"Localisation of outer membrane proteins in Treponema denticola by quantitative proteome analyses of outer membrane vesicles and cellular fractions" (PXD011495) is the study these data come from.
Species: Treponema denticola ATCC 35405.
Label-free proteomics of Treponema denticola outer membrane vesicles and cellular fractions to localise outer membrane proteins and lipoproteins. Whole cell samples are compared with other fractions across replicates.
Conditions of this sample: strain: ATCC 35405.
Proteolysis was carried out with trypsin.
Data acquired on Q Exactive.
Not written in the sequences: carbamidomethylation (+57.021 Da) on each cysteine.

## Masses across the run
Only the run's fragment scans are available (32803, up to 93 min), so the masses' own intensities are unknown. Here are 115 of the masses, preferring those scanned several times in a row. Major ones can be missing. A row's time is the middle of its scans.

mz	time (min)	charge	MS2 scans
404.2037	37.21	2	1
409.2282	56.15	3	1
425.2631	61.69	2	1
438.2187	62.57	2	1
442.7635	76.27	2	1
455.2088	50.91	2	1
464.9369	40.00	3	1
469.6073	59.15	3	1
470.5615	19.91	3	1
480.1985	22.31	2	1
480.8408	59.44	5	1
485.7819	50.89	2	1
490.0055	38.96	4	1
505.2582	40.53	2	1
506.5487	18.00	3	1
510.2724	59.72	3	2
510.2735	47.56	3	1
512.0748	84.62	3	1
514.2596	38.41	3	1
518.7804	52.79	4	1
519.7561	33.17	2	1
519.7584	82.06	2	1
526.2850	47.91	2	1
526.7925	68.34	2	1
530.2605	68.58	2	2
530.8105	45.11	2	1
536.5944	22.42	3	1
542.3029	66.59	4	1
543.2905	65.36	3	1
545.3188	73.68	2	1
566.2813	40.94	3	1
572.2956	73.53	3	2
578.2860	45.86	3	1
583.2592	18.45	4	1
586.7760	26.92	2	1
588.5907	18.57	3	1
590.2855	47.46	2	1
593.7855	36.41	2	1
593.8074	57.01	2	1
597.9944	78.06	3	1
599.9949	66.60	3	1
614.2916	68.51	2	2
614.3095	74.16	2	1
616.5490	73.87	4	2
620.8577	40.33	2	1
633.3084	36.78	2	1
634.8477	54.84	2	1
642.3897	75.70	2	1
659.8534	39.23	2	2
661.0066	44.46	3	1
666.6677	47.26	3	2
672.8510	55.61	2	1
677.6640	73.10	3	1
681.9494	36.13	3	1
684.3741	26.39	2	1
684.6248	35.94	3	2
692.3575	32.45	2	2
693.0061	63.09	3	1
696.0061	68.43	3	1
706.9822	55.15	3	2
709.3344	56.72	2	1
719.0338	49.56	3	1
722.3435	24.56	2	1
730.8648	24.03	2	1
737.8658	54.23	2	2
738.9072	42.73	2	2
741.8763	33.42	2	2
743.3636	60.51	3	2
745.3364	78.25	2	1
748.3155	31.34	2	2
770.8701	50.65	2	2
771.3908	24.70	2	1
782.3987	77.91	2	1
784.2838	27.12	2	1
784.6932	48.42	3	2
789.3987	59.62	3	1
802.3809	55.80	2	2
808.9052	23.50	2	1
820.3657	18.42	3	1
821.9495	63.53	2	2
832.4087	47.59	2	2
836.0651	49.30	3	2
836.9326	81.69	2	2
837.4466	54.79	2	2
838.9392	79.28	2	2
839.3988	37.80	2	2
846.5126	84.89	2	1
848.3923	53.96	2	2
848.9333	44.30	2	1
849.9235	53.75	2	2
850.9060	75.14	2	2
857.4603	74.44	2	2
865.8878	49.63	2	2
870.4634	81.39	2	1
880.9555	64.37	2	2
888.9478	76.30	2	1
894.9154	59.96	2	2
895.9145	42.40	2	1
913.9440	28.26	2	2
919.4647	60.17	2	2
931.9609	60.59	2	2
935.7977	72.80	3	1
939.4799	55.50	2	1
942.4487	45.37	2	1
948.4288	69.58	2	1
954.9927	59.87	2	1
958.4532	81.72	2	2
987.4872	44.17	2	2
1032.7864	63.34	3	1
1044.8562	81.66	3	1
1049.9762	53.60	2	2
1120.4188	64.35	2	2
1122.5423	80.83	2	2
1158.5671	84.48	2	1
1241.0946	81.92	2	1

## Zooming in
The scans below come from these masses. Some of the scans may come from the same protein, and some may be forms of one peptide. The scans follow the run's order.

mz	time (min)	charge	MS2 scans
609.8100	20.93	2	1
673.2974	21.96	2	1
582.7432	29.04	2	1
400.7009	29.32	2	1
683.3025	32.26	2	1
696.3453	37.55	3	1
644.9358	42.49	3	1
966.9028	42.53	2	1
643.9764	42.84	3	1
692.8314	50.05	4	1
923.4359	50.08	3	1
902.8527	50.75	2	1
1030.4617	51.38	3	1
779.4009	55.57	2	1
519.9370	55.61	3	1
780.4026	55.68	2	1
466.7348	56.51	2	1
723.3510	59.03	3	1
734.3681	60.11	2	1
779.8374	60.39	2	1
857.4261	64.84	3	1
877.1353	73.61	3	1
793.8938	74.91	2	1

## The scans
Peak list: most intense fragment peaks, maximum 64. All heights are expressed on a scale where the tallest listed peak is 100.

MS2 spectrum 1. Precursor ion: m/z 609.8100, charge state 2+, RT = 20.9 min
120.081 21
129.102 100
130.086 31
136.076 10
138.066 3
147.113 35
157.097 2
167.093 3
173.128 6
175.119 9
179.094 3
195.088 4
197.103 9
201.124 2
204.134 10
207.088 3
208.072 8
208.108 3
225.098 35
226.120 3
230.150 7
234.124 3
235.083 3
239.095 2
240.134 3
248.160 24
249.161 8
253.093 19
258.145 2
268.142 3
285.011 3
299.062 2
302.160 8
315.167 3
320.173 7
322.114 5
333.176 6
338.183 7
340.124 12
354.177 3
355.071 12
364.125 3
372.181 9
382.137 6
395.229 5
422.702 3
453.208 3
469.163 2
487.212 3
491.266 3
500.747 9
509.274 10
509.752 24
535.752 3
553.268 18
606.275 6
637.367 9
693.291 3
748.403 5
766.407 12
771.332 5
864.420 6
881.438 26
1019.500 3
Fragment matches:
y1 +K: 147.113
y2 +T: 248.160
y3 +F: 395.229
y4 +N: 509.274
y5 +K: 637.367
y6 +E: 766.407
y7 +D: 881.438
y8++ +H: 509.752
y9++ +S: 553.268
b2 +IS: 201.124
b3 +H: 338.183
b4 +D: 453.208
y1-H2O: 129.102
y1-NH3: 130.086
y2-H2O: 230.150
y4-H2O: 491.266
y6-H2O: 748.403
y8-H2O++: 500.747
b3-H2O: 320.173
a2: 173.128
int SH-CO: 197.103
int SH-H2O: 207.088
int SH: 225.098
int EK-H2O: 240.134
int HD: 253.093
int EK: 258.145
int SHD-H2O: 322.114
int SHD: 340.124
int HDE-H2O: 364.125
int HDE: 382.137
int DEKN: 487.212
Imm-F: 120.081
Leading candidate: ISHDEKNFTK
Probability correct: 99%
Protein: HutD-family protein (TDE_2575, Q73K16)

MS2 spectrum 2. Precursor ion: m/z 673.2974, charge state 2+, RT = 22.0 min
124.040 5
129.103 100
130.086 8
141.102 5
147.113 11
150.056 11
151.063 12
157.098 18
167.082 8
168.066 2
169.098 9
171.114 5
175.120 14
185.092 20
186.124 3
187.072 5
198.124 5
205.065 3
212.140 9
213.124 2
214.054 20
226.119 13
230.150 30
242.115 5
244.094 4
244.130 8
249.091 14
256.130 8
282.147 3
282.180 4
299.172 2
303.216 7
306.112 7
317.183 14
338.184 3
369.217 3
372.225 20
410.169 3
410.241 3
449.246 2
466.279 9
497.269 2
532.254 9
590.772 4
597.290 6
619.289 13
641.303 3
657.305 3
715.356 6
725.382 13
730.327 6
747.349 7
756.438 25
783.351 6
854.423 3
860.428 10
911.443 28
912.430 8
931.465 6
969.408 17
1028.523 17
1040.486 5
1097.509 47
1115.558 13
Fragment matches:
y1 +K: 147.113
y2 +R: 303.216
y3 +Y: 466.279
y5 +CV: 725.382
y6 +E: 854.423
y7 +G: 911.443
y8 +E: 1040.486
y9 +G: 1097.509
b2 +TM(ox): 249.091
b3 +G: 306.112
y1-H2O: 129.103
y1-NH3: 130.086
b2-CH4SO: 185.092
b3-CH4SO: 242.115
precursor-CH4SO++: 641.303
int GEG: 244.094
Leading candidate: TM(ox)GEGECVYRK
Probability correct: 99%
Protein: Conserved domain protein (TDE_0572, Q73Q71)
Likely interfering peptide: TKSPALQSCPQK, 2+, precursor 672.85. Ions: b2 230.150, b3 317.183, y3 372.225, y4 532.254, y5 619.289, y6 747.349, y7 860.428, y8 931.465, y9 1028.523, y10 1115.558

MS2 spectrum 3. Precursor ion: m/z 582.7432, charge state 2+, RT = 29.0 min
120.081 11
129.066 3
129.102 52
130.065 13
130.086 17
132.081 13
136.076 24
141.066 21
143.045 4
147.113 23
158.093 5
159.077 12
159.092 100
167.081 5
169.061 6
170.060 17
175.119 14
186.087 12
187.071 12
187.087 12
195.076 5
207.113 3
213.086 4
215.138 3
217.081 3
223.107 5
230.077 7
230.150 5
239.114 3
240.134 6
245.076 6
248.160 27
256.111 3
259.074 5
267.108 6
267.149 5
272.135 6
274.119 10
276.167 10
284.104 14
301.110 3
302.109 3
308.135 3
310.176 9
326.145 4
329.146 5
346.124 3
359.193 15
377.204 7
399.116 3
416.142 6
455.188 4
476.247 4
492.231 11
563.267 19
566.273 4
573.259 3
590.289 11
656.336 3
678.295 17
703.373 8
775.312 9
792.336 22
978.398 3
Fragment matches:
y1 +K: 147.113
y2 +T: 248.160
y3 +E: 377.204
y4 +D: 492.231
y5 +A: 563.267
y6 +D: 678.295
y7 +N: 792.336
b2 +AD: 187.071
y1-H2O: 129.102
y1-NH3: 130.086
y2-H2O: 230.150
y3-H2O: 359.193
y7-NH3: 775.312
b2-H2O: 169.061
a2: 159.077
int DE-CO: 217.081
int ND: 230.077
int DE: 245.076
int DET: 346.124
int NDAD: 416.142
Imm-W: 159.092
Leading candidate: ADWNDADETK
Probability correct: 99%
Protein: Conserved domain protein (TDE_0572, Q73Q71)

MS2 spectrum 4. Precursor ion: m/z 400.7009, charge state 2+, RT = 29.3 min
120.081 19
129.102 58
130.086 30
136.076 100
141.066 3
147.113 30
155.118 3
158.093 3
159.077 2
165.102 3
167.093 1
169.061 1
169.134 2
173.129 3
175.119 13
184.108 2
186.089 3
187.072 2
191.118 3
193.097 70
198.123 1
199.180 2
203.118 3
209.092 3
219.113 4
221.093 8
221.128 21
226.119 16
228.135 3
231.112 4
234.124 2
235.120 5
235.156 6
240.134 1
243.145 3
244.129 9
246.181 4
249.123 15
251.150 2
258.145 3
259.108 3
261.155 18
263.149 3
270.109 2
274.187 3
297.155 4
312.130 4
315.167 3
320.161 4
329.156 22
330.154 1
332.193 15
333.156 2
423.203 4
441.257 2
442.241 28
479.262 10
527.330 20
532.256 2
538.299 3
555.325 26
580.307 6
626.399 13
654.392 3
Fragment matches:
y1 +K: 147.113
y2 +N: 261.155
y3 +A: 332.193
y4 +F: 479.262
y4++: 240.134
y5 +T: 580.307
b2 +GY: 221.093
y1-H2O: 129.102
y1-NH3: 130.086
y2-H2O: 243.145
y2-NH3: 244.129
y3-NH3: 315.167
a2: 193.097
int AN-CO: 158.093
int AN: 186.089
int FA-CO: 191.118
int FA: 219.113
int TF-CO: 221.128
int TF-H2O: 231.112
int TF: 249.123
int TFA: 320.161
int FAN: 333.156
Imm-F: 120.081
Imm-Y: 136.076
Leading candidate: GYTFANK
Probability correct: 99%
Protein: Conserved domain protein (TDE_0572, Q73Q71)

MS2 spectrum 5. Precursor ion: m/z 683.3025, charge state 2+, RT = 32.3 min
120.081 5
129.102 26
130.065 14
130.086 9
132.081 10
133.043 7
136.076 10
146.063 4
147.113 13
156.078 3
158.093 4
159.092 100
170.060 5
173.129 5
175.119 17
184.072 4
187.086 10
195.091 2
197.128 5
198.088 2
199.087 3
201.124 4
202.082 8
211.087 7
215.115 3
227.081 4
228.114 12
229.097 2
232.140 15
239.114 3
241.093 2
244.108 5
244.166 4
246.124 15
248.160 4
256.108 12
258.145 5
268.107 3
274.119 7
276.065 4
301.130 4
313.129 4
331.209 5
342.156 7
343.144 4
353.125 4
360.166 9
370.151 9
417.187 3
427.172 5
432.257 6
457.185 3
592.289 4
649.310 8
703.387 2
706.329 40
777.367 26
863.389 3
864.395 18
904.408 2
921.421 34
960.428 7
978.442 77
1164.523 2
Fragment matches:
y1 +R: 175.119
y2 +G: 232.140
y3 +V: 331.209
y4 +T: 432.257
y5 +C: 592.289
y6 +G: 649.310
y7 +G: 706.329
y8 +A: 777.367
y9 +S: 864.395
y10 +G: 921.421
y11 +G: 978.442
y12 +W: 1164.523
b3 +GGS: 202.082
y1-NH3: 158.093
y2-NH3: 215.115
y11-H2O: 960.428
b3-H2O: 184.072
b4-H2O: 370.151
b5-H2O: 427.172
int TV-CO: 173.129
int TV: 201.124
int WG: 244.108
int SW-CO: 246.124
int SW-H2O: 256.108
int TVG: 258.145
int SW: 274.119
int WGG: 301.130
Imm-C(cam): 133.043
Imm-W: 159.092
Leading candidate: GGSWGGSAGGCTVGR
Probability correct: 99%
Protein: Conserved domain protein (TDE_0572, Q73Q71)

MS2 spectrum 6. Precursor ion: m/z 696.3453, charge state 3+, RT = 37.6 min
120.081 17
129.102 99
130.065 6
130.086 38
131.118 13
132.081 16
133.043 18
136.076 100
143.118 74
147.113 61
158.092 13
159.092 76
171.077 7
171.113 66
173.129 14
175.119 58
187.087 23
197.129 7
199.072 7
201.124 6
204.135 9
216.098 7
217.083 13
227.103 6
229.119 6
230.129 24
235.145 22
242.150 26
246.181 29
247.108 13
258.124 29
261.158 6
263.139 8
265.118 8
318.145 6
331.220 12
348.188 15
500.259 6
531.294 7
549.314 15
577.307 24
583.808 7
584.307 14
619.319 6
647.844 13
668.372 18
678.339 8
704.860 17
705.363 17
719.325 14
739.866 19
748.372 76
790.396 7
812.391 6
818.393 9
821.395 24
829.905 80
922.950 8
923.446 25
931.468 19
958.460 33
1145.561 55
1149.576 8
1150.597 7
Fragment matches:
y1 +R: 175.119
y2 +R: 331.220
y11++: 583.808
y12++ +A: 619.319
y14++ +GN: 704.860
y15++ +S: 748.372
y16++ +Y: 829.905
y17++ +W: 922.950
y18++ +A: 958.460
b2 +AV: 171.113
b3 +A: 242.150
y1-NH3: 158.092
y4-NH3: 500.259
y11-NH3: 1149.576
y15-NH3++: 739.866
y16-NH3++: 821.395
a2: 143.118
int PV: 197.129
int GGT: 216.098
int AW-CO: 230.129
int AW: 258.124
Imm-Y: 136.076
Imm-W: 159.092
y11++ 13C: 584.307
y14++ 13C: 705.363
y17++ 13C: 923.446
Leading candidate: AVAWYSGNAGGTTHPVGERR with an M+1 precursor
Probability correct: 90%
Protein: Conserved domain protein (TDE_0572, Q73Q71)

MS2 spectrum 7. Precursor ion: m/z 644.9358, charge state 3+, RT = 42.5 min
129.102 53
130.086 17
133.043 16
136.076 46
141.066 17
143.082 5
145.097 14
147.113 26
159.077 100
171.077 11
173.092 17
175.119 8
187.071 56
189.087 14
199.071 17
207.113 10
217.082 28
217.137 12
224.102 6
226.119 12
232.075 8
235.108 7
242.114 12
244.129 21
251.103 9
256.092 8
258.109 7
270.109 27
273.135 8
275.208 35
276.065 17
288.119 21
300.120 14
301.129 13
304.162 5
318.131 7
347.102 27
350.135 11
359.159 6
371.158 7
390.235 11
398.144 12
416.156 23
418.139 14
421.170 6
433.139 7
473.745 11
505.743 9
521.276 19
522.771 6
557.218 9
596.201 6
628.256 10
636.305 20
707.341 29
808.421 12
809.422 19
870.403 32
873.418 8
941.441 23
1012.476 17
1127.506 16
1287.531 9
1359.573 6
Fragment matches:
y1 +K: 147.113
y2 +K: 275.208
y3 +D: 390.235
y4 +M: 521.276
y5 +D: 636.305
y6 +A: 707.341
y7 +Y: 870.403
y8 +A: 941.441
y9 +A: 1012.476
y10 +D: 1127.506
y11 +C: 1287.531
b2 +DA: 187.071
b3 +T: 288.119
y1-H2O: 129.102
y1-NH3: 130.086
b3-H2O: 270.109
b6-H2O: 557.218
b7-H2O: 628.256
a2: 159.077
int AA: 143.082
int AT-CO: 145.097
int AT: 173.092
int TD-CO: 189.087
int TD-H2O: 199.071
int AY-CO: 207.113
int TD: 217.082
int AC: 232.075
int AY: 235.108
int DK: 244.129
int DAA: 258.109
int CD: 276.065
int TDT-H2O: 300.120
int TDT: 318.131
int ACD: 347.102
int YAD: 350.135
int DTAA: 359.159
int AACD: 418.139
int DAAY: 421.170
int ADMD: 433.139
Imm-C(cam): 133.043
Imm-Y: 136.076
Leading candidate: DATDTAACDAAYADMDKK
Probability correct: 99%
Protein: Conserved domain protein (TDE_0572, Q73Q71)

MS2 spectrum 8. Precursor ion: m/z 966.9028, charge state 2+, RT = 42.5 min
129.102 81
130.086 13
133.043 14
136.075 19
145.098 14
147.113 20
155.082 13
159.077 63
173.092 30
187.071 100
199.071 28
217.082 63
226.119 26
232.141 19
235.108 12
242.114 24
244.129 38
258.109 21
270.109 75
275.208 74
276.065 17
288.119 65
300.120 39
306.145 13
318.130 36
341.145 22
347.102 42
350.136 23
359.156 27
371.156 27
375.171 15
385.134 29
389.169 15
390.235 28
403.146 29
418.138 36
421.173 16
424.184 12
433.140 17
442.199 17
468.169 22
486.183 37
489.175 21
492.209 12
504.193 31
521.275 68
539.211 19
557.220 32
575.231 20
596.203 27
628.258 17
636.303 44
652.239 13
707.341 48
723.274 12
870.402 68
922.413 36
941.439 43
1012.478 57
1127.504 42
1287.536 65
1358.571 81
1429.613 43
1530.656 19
The same neutral mass as scan 7, in a different charge state and at about the same time. Shared peaks include scan 7's y4, y5, y6, y7, y8, y9, y10 and y11.
Fragment matches:
y1 +K: 147.113
y2 +K: 275.208
y3 +D: 390.235
y4 +M: 521.275
y5 +D: 636.303
y6 +A: 707.341
y7 +Y: 870.402
y8 +A: 941.439
y9 +A: 1012.478
y10 +D: 1127.504
y11 +C: 1287.536
y12 +A: 1358.571
y13 +A: 1429.613
y14 +T: 1530.656
b2 +DA: 187.071
b3 +T: 288.119
b4 +D: 403.146
b5 +T: 504.193
b6 +A: 575.231
y1-H2O: 129.102
y1-NH3: 130.086
b3-H2O: 270.109
b4-H2O: 385.134
b5-H2O: 486.183
b6-H2O: 557.220
b7-H2O: 628.258
a2: 159.077
int AT-CO: 145.098
int AT-H2O: 155.082
int AT: 173.092
int TD-H2O: 199.071
int TD: 217.082
int AY: 235.108
int DK: 244.129
int DAA: 258.109
int CD: 276.065
int TDT-H2O: 300.120
int AAY: 306.145
int TDT: 318.130
int ACD: 347.102
int YAD: 350.136
int DTAA: 359.156
int MDK: 375.171
int ATDT: 389.169
int AACD: 418.138
int DAAY: 421.173
int ADMD: 433.140
Imm-C(cam): 133.043
Imm-Y: 136.075
Leading candidate: DATDTAACDAAYADMDKK
Probability correct: 99%
Protein: Conserved domain protein (TDE_0572, Q73Q71)

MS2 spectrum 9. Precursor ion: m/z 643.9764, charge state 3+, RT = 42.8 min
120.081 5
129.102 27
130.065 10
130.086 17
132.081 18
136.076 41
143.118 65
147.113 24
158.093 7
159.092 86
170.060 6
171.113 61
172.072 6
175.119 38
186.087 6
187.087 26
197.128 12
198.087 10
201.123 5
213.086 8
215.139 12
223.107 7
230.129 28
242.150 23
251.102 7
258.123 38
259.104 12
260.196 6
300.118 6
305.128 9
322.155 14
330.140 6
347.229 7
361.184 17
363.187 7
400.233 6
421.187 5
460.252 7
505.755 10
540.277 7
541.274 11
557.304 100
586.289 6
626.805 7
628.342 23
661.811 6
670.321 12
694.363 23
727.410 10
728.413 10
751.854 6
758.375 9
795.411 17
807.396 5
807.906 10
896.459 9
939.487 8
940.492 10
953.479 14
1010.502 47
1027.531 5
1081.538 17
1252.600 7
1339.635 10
Fragment matches:
y1 +R: 175.119
y3 +GE: 361.184
y4 +V: 460.252
y5 +P: 557.304
y6 +H: 694.363
y7 +T: 795.411
y8 +T: 896.459
y9 +G: 953.479
y10 +G: 1010.502
y10++: 505.755
y11 +A: 1081.538
y11++: 541.274
y13 +GN: 1252.600
y13++: 626.805
y14 +S: 1339.635
y14++: 670.321
y15++ +Y: 751.854
b2 +AV: 171.113
b3 +A: 242.150
y1-NH3: 158.093
y5-NH3: 540.277
y14-NH3++: 661.811
a2: 143.118
int GN: 172.072
int NA: 186.087
int PV: 197.128
int YS-CO: 223.107
int AW-CO: 230.129
int YS: 251.102
int AW: 258.123
int SGN: 259.104
int SGNA: 330.140
int AWY: 421.187
Imm-Y: 136.076
Imm-W: 159.092
Leading candidate: AVAWYSGNAGGTTHPVGER
Probability correct: 99%
Protein: Conserved domain protein (TDE_0572, Q73Q71)

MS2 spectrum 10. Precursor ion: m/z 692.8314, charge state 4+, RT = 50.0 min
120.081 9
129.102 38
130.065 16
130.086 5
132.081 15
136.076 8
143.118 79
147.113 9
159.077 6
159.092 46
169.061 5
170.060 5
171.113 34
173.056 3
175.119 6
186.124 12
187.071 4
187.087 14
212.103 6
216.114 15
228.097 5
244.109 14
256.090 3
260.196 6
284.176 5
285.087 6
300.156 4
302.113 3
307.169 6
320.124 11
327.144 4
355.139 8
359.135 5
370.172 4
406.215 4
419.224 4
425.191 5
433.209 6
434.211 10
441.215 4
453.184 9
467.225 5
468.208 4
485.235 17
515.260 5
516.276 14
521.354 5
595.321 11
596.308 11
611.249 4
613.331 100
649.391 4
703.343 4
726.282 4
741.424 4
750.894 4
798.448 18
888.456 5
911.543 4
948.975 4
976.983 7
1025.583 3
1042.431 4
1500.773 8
Fragment matches:
y1 +K: 147.113
y4 +TGN: 419.224
y5 +P: 516.276
y6 +P: 613.331
y6++: 307.169
y7 +K: 741.424
y8 +G: 798.448
y10 +NI: 1025.583
y14: 1500.773
y14++: 750.894
y20++: 976.983
b2 +GL: 171.113
b3 +E: 300.156
y1-H2O: 129.102
y1-NH3: 130.086
y6-H2O: 595.321
y6-NH3: 596.308
a2: 143.118
int GT: 159.077
int EG-H2O: 169.061
int DG: 173.056
int GK: 186.124
int EG: 187.071
int PN: 212.103
int GW-CO: 216.114
int GW: 244.109
int WD: 302.113
int GWD: 359.135
int PTGN: 370.172
int PPTGN: 467.225
int PNYTNI: 703.343
Imm-Y: 136.076
Imm-W: 159.092
Leading candidate: GLEGWDGTGGGGSHPNYTNIGKPPTGNK
Probability correct: 90%
Protein: Conserved domain protein (TDE_0572, Q73Q71)

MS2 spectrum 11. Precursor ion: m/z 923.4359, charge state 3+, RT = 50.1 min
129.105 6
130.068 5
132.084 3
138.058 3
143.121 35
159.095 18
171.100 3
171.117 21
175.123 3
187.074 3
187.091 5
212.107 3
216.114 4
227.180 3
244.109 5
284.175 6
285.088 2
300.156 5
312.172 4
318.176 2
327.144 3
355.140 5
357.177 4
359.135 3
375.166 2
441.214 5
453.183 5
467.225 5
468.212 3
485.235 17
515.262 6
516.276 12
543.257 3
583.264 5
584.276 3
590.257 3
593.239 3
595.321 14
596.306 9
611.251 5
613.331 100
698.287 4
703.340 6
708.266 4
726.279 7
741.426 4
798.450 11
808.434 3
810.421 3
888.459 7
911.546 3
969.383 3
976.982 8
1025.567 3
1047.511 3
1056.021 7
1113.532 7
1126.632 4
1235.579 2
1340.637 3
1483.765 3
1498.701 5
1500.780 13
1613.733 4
Same neutral mass as scan 10, in a different charge state and at about the same time. Shared peaks include that scan's b3, y5, y6, y7, y8, y10, y14 and y20++.
Fragment matches:
y3 +GNK: 318.176
y5 +PT: 516.276
y6 +P: 613.331
y7 +K: 741.426
y8 +G: 798.450
y9 +I: 911.546
y10 +N: 1025.567
y11 +T: 1126.632
y14 +PNY: 1500.780
y20++: 976.982
y22++ +GT: 1056.021
y23++ +D: 1113.532
b3 +GLE: 300.156
b4 +G: 357.177
b5 +W: 543.257
y6-H2O: 595.321
y6-NH3: 596.306
y14-NH3: 1483.765
y15-H2O++: 810.421
y22-NH3++: 1047.511
a5: 515.262
int GW-CO: 216.114
int GW: 244.109
int GWD: 359.135
int PNY: 375.166
int PPTGN: 467.225
int PNYTN: 590.257
int PNYTNI: 703.340
Leading candidate: GLEGWDGTGGGGSHPNYTNIGKPPTGNK
Probability correct: 99%
Protein: Conserved domain protein (TDE_0572, Q73Q71)

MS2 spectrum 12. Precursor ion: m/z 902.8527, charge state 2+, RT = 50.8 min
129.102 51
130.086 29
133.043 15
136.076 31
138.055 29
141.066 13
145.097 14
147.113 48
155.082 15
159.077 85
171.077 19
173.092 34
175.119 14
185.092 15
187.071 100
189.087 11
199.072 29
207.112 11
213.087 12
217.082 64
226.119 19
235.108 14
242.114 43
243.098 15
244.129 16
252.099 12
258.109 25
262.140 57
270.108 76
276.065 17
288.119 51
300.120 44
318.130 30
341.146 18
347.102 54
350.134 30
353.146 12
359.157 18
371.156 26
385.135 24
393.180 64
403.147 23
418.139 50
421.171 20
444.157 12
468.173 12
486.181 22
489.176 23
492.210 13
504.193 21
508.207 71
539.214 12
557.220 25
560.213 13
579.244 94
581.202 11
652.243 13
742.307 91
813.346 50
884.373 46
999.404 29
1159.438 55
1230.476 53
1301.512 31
Compared with scan 7, this peptide measures about 128.09 Da lighter. Recurring here: that scan's b2, b3 and y1. Shifted by that mass: that scan's y3 to 262.140 (y2 here), y4 to 393.180 (y3 here), y5 to 508.207 (y4 here), y6 to 579.244 (y5 here), y7 to 742.307 (y6 here).
Fragment matches:
y1 +K: 147.113
y2 +D: 262.140
y3 +M: 393.180
y4 +D: 508.207
y5 +A: 579.244
y6 +Y: 742.307
y7 +A: 813.346
y9 +DA: 999.404
y10 +C: 1159.438
y11 +A: 1230.476
y12 +A: 1301.512
b2 +DA: 187.071
b3 +T: 288.119
b4 +D: 403.147
b5 +T: 504.193
y1-H2O: 129.102
y1-NH3: 130.086
y2-H2O: 244.129
b3-H2O: 270.108
b4-H2O: 385.135
b5-H2O: 486.181
b6-H2O: 557.220
a2: 159.077
int AT-CO: 145.097
int AT-H2O: 155.082
int AT: 173.092
int TD-CO: 189.087
int TD-H2O: 199.072
int AY-CO: 207.112
int TD: 217.082
int AY: 235.108
int DAA: 258.109
int CD: 276.065
int TDT-H2O: 300.120
int TDT: 318.130
int ACD: 347.102
int YAD: 350.134
int DTAA: 359.157
int AACD: 418.139
int DAAY: 421.171
Imm-C(cam): 133.043
Imm-Y: 136.076
Leading candidate: DATDTAACDAAYADMDK
Probability correct: 99%
Protein: Conserved domain protein (TDE_0572, Q73Q71)

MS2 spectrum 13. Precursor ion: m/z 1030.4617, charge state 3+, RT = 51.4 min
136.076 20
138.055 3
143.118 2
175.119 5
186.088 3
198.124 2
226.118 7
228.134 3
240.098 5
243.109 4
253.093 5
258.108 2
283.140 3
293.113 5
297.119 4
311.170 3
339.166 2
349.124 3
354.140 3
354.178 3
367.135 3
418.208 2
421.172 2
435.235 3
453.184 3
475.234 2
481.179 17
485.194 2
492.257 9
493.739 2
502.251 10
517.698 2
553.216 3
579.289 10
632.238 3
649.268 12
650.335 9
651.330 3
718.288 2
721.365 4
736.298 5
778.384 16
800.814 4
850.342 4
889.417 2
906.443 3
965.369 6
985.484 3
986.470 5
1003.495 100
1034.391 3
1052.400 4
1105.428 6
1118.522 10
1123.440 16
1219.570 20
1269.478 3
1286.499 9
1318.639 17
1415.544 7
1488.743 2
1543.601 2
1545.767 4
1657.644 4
Fragment matches:
y1 +R: 175.119
y3 +PY: 435.235
y4 +G: 492.257
y5 +S: 579.289
y7 +AA: 721.365
y8 +G: 778.384
y9 +Q: 906.443
y10 +P: 1003.495
y10++: 502.251
y11 +D: 1118.522
y12 +T: 1219.570
y13 +V: 1318.639
y15 +GI: 1488.743
y16 +G: 1545.767
b2 +HD: 253.093
b3 +N: 367.135
b4 +N: 481.179
b6 +PA: 649.268
b7 +S: 736.298
b8 +N: 850.342
b9 +D: 965.369
b10 +S: 1052.400
b11 +A: 1123.440
b12 +Y: 1286.499
b13 +E: 1415.544
b14 +Q: 1543.601
b15++ +G: 800.814
b16 +G: 1657.644
y3-NH3: 418.208
y4-NH3: 475.234
y9-NH3: 889.417
y10-H2O: 985.484
y10-NH3: 986.470
y10-NH3++: 493.739
b3-H2O: 349.124
b6-NH3: 632.238
b7-H2O: 718.288
b10-H2O: 1034.391
b10-H2O++: 517.698
b11-H2O: 1105.428
b11-H2O++: 553.216
b12-NH3: 1269.478
a4: 453.184
int QG: 186.088
int PQ-CO: 198.124
int PQ: 226.118
int GGI: 228.134
int EQ-H2O: 240.098
int QGG: 243.109
int EQ: 258.108
int NPA: 283.140
int YE: 293.113
int PQGA: 354.178
int YEQ: 421.172
Imm-Y: 136.076
Leading candidate: HDNNPASNDSAYEQGGIVTDPQGAASGPYR with an M+1 precursor
Probability correct: 99%
Protein: Conserved domain protein (TDE_0572, Q73Q71)

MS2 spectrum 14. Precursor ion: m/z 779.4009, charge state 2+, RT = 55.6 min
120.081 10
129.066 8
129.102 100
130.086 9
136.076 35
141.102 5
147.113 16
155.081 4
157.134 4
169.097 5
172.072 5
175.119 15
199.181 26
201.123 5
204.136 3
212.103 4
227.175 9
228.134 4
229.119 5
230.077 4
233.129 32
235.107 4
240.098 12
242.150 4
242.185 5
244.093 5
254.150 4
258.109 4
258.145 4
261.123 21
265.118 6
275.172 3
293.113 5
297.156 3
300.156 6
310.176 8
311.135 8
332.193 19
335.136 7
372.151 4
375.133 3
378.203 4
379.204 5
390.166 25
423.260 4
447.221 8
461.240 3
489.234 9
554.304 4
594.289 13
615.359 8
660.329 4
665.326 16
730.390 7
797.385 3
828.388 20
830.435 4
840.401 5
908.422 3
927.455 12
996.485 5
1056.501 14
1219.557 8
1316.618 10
Fragment matches:
y1 +K: 147.113
y3 +GA: 275.172
y4 +G: 332.193
y5 +D: 447.221
y6 +F: 594.289
y7 +A: 665.326
y8 +Y: 828.388
y9 +V: 927.455
y10 +E: 1056.501
y11 +Y: 1219.557
y12 +P: 1316.618
b2 +LK: 242.185
y1-H2O: 129.102
y1-NH3: 130.086
y2-NH3: 201.123
y3-NH3: 258.145
int DGG: 230.077
int PYE: 390.166
int PYEV: 489.234
Imm-F: 120.081
Imm-Y: 136.076
Leading candidate: LKPYEVYAFDGGAK
Probability correct: 99%
Protein: HutD-family protein (TDE_2575, Q73K16)

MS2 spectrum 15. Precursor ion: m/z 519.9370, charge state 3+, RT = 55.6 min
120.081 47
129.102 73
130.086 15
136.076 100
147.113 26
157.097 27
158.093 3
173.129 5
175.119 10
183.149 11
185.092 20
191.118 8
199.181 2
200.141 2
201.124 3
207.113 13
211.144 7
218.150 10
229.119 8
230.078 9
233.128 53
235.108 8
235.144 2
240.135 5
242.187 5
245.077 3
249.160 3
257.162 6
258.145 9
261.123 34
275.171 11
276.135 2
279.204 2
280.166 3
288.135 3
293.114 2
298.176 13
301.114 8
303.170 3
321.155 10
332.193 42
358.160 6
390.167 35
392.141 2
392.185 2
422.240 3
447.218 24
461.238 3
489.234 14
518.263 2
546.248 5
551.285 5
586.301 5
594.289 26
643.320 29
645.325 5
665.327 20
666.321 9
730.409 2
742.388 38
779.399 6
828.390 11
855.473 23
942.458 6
Same neutral mass as scan 14, in a different charge state and at about the same time. Shared peaks include scan 14's b2, y1, y3, y4, y5, y6, y7 and y8.
Fragment matches:
y1 +K: 147.113
y2 +A: 218.150
y3 +G: 275.171
y4 +G: 332.193
y5 +D: 447.218
y6 +F: 594.289
y7 +A: 665.327
y8 +Y: 828.390
b2 +LK: 242.187
b6: 730.409
y1-H2O: 129.102
y1-NH3: 130.086
y2-H2O: 200.141
y2-NH3: 201.124
y3-H2O: 257.162
y3-NH3: 258.145
precursor++: 779.399
int DGG: 230.078
int DGGA: 301.114
int PYE: 390.167
int YEV: 392.185
int PYEV: 489.234
int KPYE: 518.263
Imm-F: 120.081
Imm-Y: 136.076
Leading candidate: LKPYEVYAFDGGAK
Probability correct: 99%
Protein: HutD-family protein (TDE_2575, Q73K16)

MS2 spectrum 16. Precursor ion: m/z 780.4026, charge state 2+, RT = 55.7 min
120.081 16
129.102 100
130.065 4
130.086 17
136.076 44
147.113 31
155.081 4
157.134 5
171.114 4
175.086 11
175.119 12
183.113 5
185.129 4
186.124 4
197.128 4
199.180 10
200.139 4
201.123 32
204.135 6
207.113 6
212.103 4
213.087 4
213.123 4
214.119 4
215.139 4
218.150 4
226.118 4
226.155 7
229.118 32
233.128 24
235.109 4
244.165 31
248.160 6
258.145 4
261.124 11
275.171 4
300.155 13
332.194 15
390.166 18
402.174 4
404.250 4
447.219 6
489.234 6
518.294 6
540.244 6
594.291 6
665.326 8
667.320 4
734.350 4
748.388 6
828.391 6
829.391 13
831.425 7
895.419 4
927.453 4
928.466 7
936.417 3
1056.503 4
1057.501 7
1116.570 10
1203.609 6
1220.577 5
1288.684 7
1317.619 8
Fragment matches:
y1 +K: 147.113
y2 +A: 218.150
y3 +G: 275.171
y4 +G: 332.194
y5 +D: 447.219
y6 +F: 594.291
y7 +A: 665.326
y8 +Y: 828.391
y9 +V: 927.453
y10 +E: 1056.503
y1-H2O: 129.102
y1-NH3: 130.086
y2-H2O: 200.139
y2-NH3: 201.123
y3-NH3: 258.145
int PYE: 390.166
int PYEV: 489.234
Imm-F: 120.081
Imm-Y: 136.076
y8 13C: 829.391
y10 13C: 1057.501
Leading candidate: LKPYEVYAFDGGAK with an M+2 precursor
Probability correct: 99%
Protein: HutD-family protein (TDE_2575, Q73K16)

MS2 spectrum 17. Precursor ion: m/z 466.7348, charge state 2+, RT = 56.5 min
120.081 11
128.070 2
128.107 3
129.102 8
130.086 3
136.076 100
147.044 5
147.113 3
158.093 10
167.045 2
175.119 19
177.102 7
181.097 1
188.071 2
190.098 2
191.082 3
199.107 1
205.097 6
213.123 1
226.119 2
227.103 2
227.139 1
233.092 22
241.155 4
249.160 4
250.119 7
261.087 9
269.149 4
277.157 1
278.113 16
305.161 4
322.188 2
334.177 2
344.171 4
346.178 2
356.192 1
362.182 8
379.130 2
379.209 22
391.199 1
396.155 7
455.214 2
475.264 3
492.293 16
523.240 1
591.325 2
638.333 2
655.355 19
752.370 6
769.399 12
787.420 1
Fragment matches:
y1 +R: 175.119
y2 +F: 322.188
y3 +G: 379.209
y4 +L: 492.293
y5 +Y: 655.355
y6 +N: 769.399
b2 +YN: 278.113
y1-NH3: 158.093
y2-NH3: 305.161
y3-NH3: 362.182
y4-NH3: 475.264
y5-NH3: 638.333
y6-NH3: 752.370
b2-NH3: 261.087
a2: 250.119
int GF-CO: 177.102
int GF: 205.097
int YL-CO: 249.160
int YL: 277.157
int YLG: 334.177
int NYL: 391.199
Imm-F: 120.081
Imm-Y: 136.076
Leading candidate: YNYLGFR
Probability correct: 99%
Protein: Conserved domain protein (TDE_0572, Q73Q71)

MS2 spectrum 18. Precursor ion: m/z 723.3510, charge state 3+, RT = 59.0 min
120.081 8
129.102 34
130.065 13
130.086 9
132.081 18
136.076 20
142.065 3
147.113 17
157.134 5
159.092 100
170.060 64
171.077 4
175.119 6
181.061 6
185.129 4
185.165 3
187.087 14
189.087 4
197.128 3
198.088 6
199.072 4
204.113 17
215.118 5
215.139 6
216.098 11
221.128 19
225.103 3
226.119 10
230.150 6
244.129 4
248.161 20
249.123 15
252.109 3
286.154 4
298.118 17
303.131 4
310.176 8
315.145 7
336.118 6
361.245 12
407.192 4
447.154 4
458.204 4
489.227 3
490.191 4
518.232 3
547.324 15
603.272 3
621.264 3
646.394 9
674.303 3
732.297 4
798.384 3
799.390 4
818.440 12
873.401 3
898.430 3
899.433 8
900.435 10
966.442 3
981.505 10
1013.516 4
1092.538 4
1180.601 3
Fragment matches:
y1 +K: 147.113
y2 +T: 248.161
y3 +L: 361.245
y4 +W: 547.324
y5 +V: 646.394
y7 +GD: 818.440
y8 +Y: 981.505
y10 +AQ: 1180.601
b2 +WQ: 315.145
y1-H2O: 129.102
y1-NH3: 130.086
y2-H2O: 230.150
y9-NH3: 1092.538
b2-NH3: 298.118
int LT-H2O: 197.128
int TN-H2O: 198.088
int LT: 215.139
int TN: 216.098
int DK: 244.129
int VW: 286.154
int YGD: 336.118
int GDVW: 458.204
Imm-Y: 136.076
Imm-W: 159.092
Leading candidate: WQGSDKTNAAQYGDVWLTK
Probability correct: 99%
Protein: Conserved domain protein (TDE_0572, Q73Q71)

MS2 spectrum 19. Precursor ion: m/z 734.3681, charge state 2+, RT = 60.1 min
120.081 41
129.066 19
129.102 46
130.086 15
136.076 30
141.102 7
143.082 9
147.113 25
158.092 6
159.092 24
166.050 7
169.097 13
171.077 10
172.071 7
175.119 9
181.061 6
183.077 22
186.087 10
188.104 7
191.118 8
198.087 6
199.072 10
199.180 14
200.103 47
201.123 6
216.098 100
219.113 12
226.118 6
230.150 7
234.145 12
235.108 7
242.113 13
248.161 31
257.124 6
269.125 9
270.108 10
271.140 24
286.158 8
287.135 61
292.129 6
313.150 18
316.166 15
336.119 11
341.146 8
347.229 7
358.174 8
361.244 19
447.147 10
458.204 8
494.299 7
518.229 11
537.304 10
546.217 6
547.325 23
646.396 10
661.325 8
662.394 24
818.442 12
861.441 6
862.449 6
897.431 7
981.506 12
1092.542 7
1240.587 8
Fragment matches:
y1 +K: 147.113
y2 +T: 248.161
y3 +L: 361.244
y4 +W: 547.325
y5 +V: 646.396
y7 +GD: 818.442
y8 +Y: 981.506
b2 +TN: 216.098
b3 +A: 287.135
b4 +A: 358.174
y1-H2O: 129.102
y1-NH3: 130.086
y2-H2O: 230.150
y9-NH3: 1092.542
b2-H2O: 198.087
b2-NH3: 199.072
b3-H2O: 269.125
b3-NH3: 270.108
b4-NH3: 341.146
a2: 188.104
int AA: 143.082
int NA-CO: 158.092
int NA: 186.087
int AQ: 200.103
int NAA: 257.124
int AAQ: 271.140
int QY: 292.129
int YGD: 336.119
int GDVW: 458.204
Imm-Y: 136.076
Imm-W: 159.092
Leading candidate: TNAAQYGDVWLTK with an M+1 precursor
Probability correct: 99%
Protein: Conserved domain protein (TDE_0572, Q73Q71)

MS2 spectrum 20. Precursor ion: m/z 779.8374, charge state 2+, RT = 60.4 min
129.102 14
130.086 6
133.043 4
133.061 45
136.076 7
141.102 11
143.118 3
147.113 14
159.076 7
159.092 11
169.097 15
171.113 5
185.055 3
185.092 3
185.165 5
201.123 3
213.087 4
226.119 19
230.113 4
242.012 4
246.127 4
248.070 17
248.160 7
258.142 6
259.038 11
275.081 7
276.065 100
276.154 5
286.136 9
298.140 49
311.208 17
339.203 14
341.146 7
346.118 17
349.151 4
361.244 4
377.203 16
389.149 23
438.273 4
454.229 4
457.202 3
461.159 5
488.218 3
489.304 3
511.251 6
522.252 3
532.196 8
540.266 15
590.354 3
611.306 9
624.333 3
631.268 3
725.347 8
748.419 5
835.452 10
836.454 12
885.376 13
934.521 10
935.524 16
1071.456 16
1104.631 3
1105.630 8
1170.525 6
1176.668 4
Fragment matches:
y1 +K: 147.113
y2 +E: 276.154
y3 +T: 377.203
y4 +Y: 540.266
y5 +A: 611.306
y6 +N: 725.347
y7 +C: 885.376
y8 +W: 1071.456
y9 +V: 1170.525
b2 +DC: 276.065
b3 +I: 389.149
b4 +V: 488.218
y1-H2O: 129.102
y1-NH3: 130.086
y2-H2O: 258.142
y4-H2O: 522.252
a2: 248.070
int CN: 275.081
int CNA: 346.118
int NAY: 349.151
int WCN: 461.159
int WCNA: 532.196
Imm-C(cam): 133.043
Imm-Y: 136.076
Imm-W: 159.092
Leading candidate: DCIVWCNAYTEK
Probability correct: 99%
Protein: Conserved domain protein (TDE_0572, Q73Q71)

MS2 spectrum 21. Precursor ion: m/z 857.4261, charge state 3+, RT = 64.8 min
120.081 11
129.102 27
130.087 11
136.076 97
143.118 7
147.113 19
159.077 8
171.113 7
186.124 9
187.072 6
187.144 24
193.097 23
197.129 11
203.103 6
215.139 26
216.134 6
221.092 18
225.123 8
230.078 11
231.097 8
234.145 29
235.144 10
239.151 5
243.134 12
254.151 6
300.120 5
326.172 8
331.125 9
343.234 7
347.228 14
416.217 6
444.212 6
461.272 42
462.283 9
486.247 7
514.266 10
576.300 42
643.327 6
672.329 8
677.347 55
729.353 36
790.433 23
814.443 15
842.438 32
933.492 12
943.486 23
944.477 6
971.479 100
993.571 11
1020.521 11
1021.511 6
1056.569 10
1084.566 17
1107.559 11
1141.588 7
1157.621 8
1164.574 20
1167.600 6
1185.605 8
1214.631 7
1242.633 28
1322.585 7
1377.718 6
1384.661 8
Fragment matches: nothing assigned
Leading candidate: no reliable match

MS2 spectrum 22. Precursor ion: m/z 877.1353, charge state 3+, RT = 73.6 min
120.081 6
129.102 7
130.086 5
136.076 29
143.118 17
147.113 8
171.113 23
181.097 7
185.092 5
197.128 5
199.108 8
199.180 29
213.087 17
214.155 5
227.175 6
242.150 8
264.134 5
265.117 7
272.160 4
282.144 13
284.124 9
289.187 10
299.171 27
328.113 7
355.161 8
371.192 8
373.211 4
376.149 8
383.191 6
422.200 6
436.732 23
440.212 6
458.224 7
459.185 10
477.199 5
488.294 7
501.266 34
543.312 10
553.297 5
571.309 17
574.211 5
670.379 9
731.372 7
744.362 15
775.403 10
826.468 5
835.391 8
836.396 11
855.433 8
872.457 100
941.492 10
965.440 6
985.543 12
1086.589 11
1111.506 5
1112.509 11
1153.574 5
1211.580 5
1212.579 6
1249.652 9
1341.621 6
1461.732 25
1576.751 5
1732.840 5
Fragment matches:
y1 +K: 147.113
y4 +ANR: 488.294
y7 +GTE: 775.403
y8 +P: 872.457
y8++: 436.732
y9 +L: 985.543
y10 +T: 1086.589
y11 +Y: 1249.652
y13 +PD: 1461.732
y13++: 731.372
y14 +D: 1576.751
y16 +GV: 1732.840
b2 +II: 227.175
y1-H2O: 129.102
y1-NH3: 130.086
y8-NH3: 855.433
a2: 199.180
int GI-CO: 143.118
int GI: 171.113
int PT-H2O: 181.097
int DP-CO: 185.092
int PT: 199.108
int DP: 213.087
int YT: 265.117
int TGI: 272.160
int DPD: 328.113
int VGVD: 371.192
int PDY: 376.149
int PTTTG: 458.224
int PDYT: 477.199
int PTTTGI: 571.309
Imm-Y: 136.076
Leading candidate: IIPTTTGIVGVDPDYTLPGTEANRK with an M+1 precursor
Probability correct: 90%
Protein: Conserved domain protein (TDE_0572, Q73Q71)

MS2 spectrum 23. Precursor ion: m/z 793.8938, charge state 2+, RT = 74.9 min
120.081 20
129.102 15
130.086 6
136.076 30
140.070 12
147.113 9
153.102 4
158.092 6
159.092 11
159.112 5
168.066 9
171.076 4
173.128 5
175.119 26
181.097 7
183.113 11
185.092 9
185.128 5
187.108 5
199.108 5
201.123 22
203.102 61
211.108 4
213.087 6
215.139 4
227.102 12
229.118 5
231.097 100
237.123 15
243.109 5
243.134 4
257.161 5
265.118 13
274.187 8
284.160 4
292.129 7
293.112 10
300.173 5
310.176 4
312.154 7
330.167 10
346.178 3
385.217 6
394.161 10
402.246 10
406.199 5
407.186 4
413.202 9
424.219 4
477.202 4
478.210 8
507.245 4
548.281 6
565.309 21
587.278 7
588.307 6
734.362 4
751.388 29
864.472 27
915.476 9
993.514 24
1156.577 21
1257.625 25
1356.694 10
Fragment matches:
y1 +R: 175.119
y2 +V: 274.187
y3 +Q: 402.246
y4 +Y: 565.309
y5 +W: 751.388
y6 +L: 864.472
y7 +E: 993.514
y8 +Y: 1156.577
y9 +T: 1257.625
y10 +V: 1356.694
b2 +TE: 231.097
b3 +V: 330.167
y1-NH3: 158.092
y2-NH3: 257.161
y3-NH3: 385.217
y4-NH3: 548.281
y5-NH3: 734.362
b2-H2O: 213.087
b3-H2O: 312.154
b4-H2O: 413.202
a2: 203.102
int VT-CO: 173.128
int VT-H2O: 183.113
int VT: 201.123
int EV-H2O: 211.108
int EL-CO: 215.139
int EV: 229.118
int TY-CO: 237.123
int EL: 243.134
int TY: 265.118
int YQ: 292.129
int YE: 293.112
int LW: 300.173
int TYE: 394.161
int YEL: 406.199
int WYQ: 478.210
int TYEL: 507.245
Imm-Y: 136.076
Imm-W: 159.092
Leading candidate: TEVTYELWYQVR
Probability correct: 99%
Protein: Conserved domain protein (TDE_0572, Q73Q71)

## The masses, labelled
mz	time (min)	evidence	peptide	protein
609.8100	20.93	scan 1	ISHDEKNFTK	HutD-family protein (Q73K16)
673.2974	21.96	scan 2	TM(ox)GEGECVYRK	Conserved domain protein (Q73Q71)
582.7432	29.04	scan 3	ADWNDADETK	Conserved domain protein (Q73Q71)
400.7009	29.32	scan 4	GYTFANK	Conserved domain protein (Q73Q71)
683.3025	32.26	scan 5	GGSWGGSAGGCTVGR	Conserved domain protein (Q73Q71)
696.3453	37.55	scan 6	AVAWYSGNAGGTTHPVGERR with an M+1 precursor	Conserved domain protein (Q73Q71)
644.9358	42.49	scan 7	DATDTAACDAAYADMDKK	Conserved domain protein (Q73Q71)
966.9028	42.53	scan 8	DATDTAACDAAYADMDKK	Conserved domain protein (Q73Q71)
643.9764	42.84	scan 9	AVAWYSGNAGGTTHPVGER	Conserved domain protein (Q73Q71)
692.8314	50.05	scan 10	GLEGWDGTGGGGSHPNYTNIGKPPTGNK	Conserved domain protein (Q73Q71)
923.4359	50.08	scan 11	GLEGWDGTGGGGSHPNYTNIGKPPTGNK	Conserved domain protein (Q73Q71)
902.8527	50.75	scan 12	DATDTAACDAAYADMDK	Conserved domain protein (Q73Q71)
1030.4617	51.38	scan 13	HDNNPASNDSAYEQGGIVTDPQGAASGPYR with an M+1 precursor	Conserved domain protein (Q73Q71)
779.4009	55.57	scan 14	LKPYEVYAFDGGAK	HutD-family protein (Q73K16)
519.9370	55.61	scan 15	LKPYEVYAFDGGAK	HutD-family protein (Q73K16)
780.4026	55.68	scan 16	LKPYEVYAFDGGAK with an M+2 precursor	HutD-family protein (Q73K16)
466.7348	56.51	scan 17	YNYLGFR	Conserved domain protein (Q73Q71)
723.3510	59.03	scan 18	WQGSDKTNAAQYGDVWLTK	Conserved domain protein (Q73Q71)
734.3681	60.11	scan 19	TNAAQYGDVWLTK with an M+1 precursor	Conserved domain protein (Q73Q71)
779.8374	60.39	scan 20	DCIVWCNAYTEK	Conserved domain protein (Q73Q71)
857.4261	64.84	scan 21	unknown	-
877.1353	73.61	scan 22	IIPTTTGIVGVDPDYTLPGTEANRK with an M+1 precursor	Conserved domain protein (Q73Q71)
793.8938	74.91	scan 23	TEVTYELWYQVR	Conserved domain protein (Q73Q71)

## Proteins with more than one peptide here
- Scans 1, 14, 15 and 16: 2 peptides of HutD-family protein (TDE_2575, Q73K16). These scans cover residues 73-96 of its 204 residues.
- Scans 2, 3, 4, 5, 6, 7, 8, 9, 10, 11, 12, 13, 17, 18, 19, 20, 22 and 23: 16 peptides of Conserved domain protein (TDE_0572, Q73Q71). These scans cover residues 70-94, 113-124, 131-165, 176-198, 208-225, 241-259, 268-297, 318-347, 351-365 and 375-381 of its 386 residues.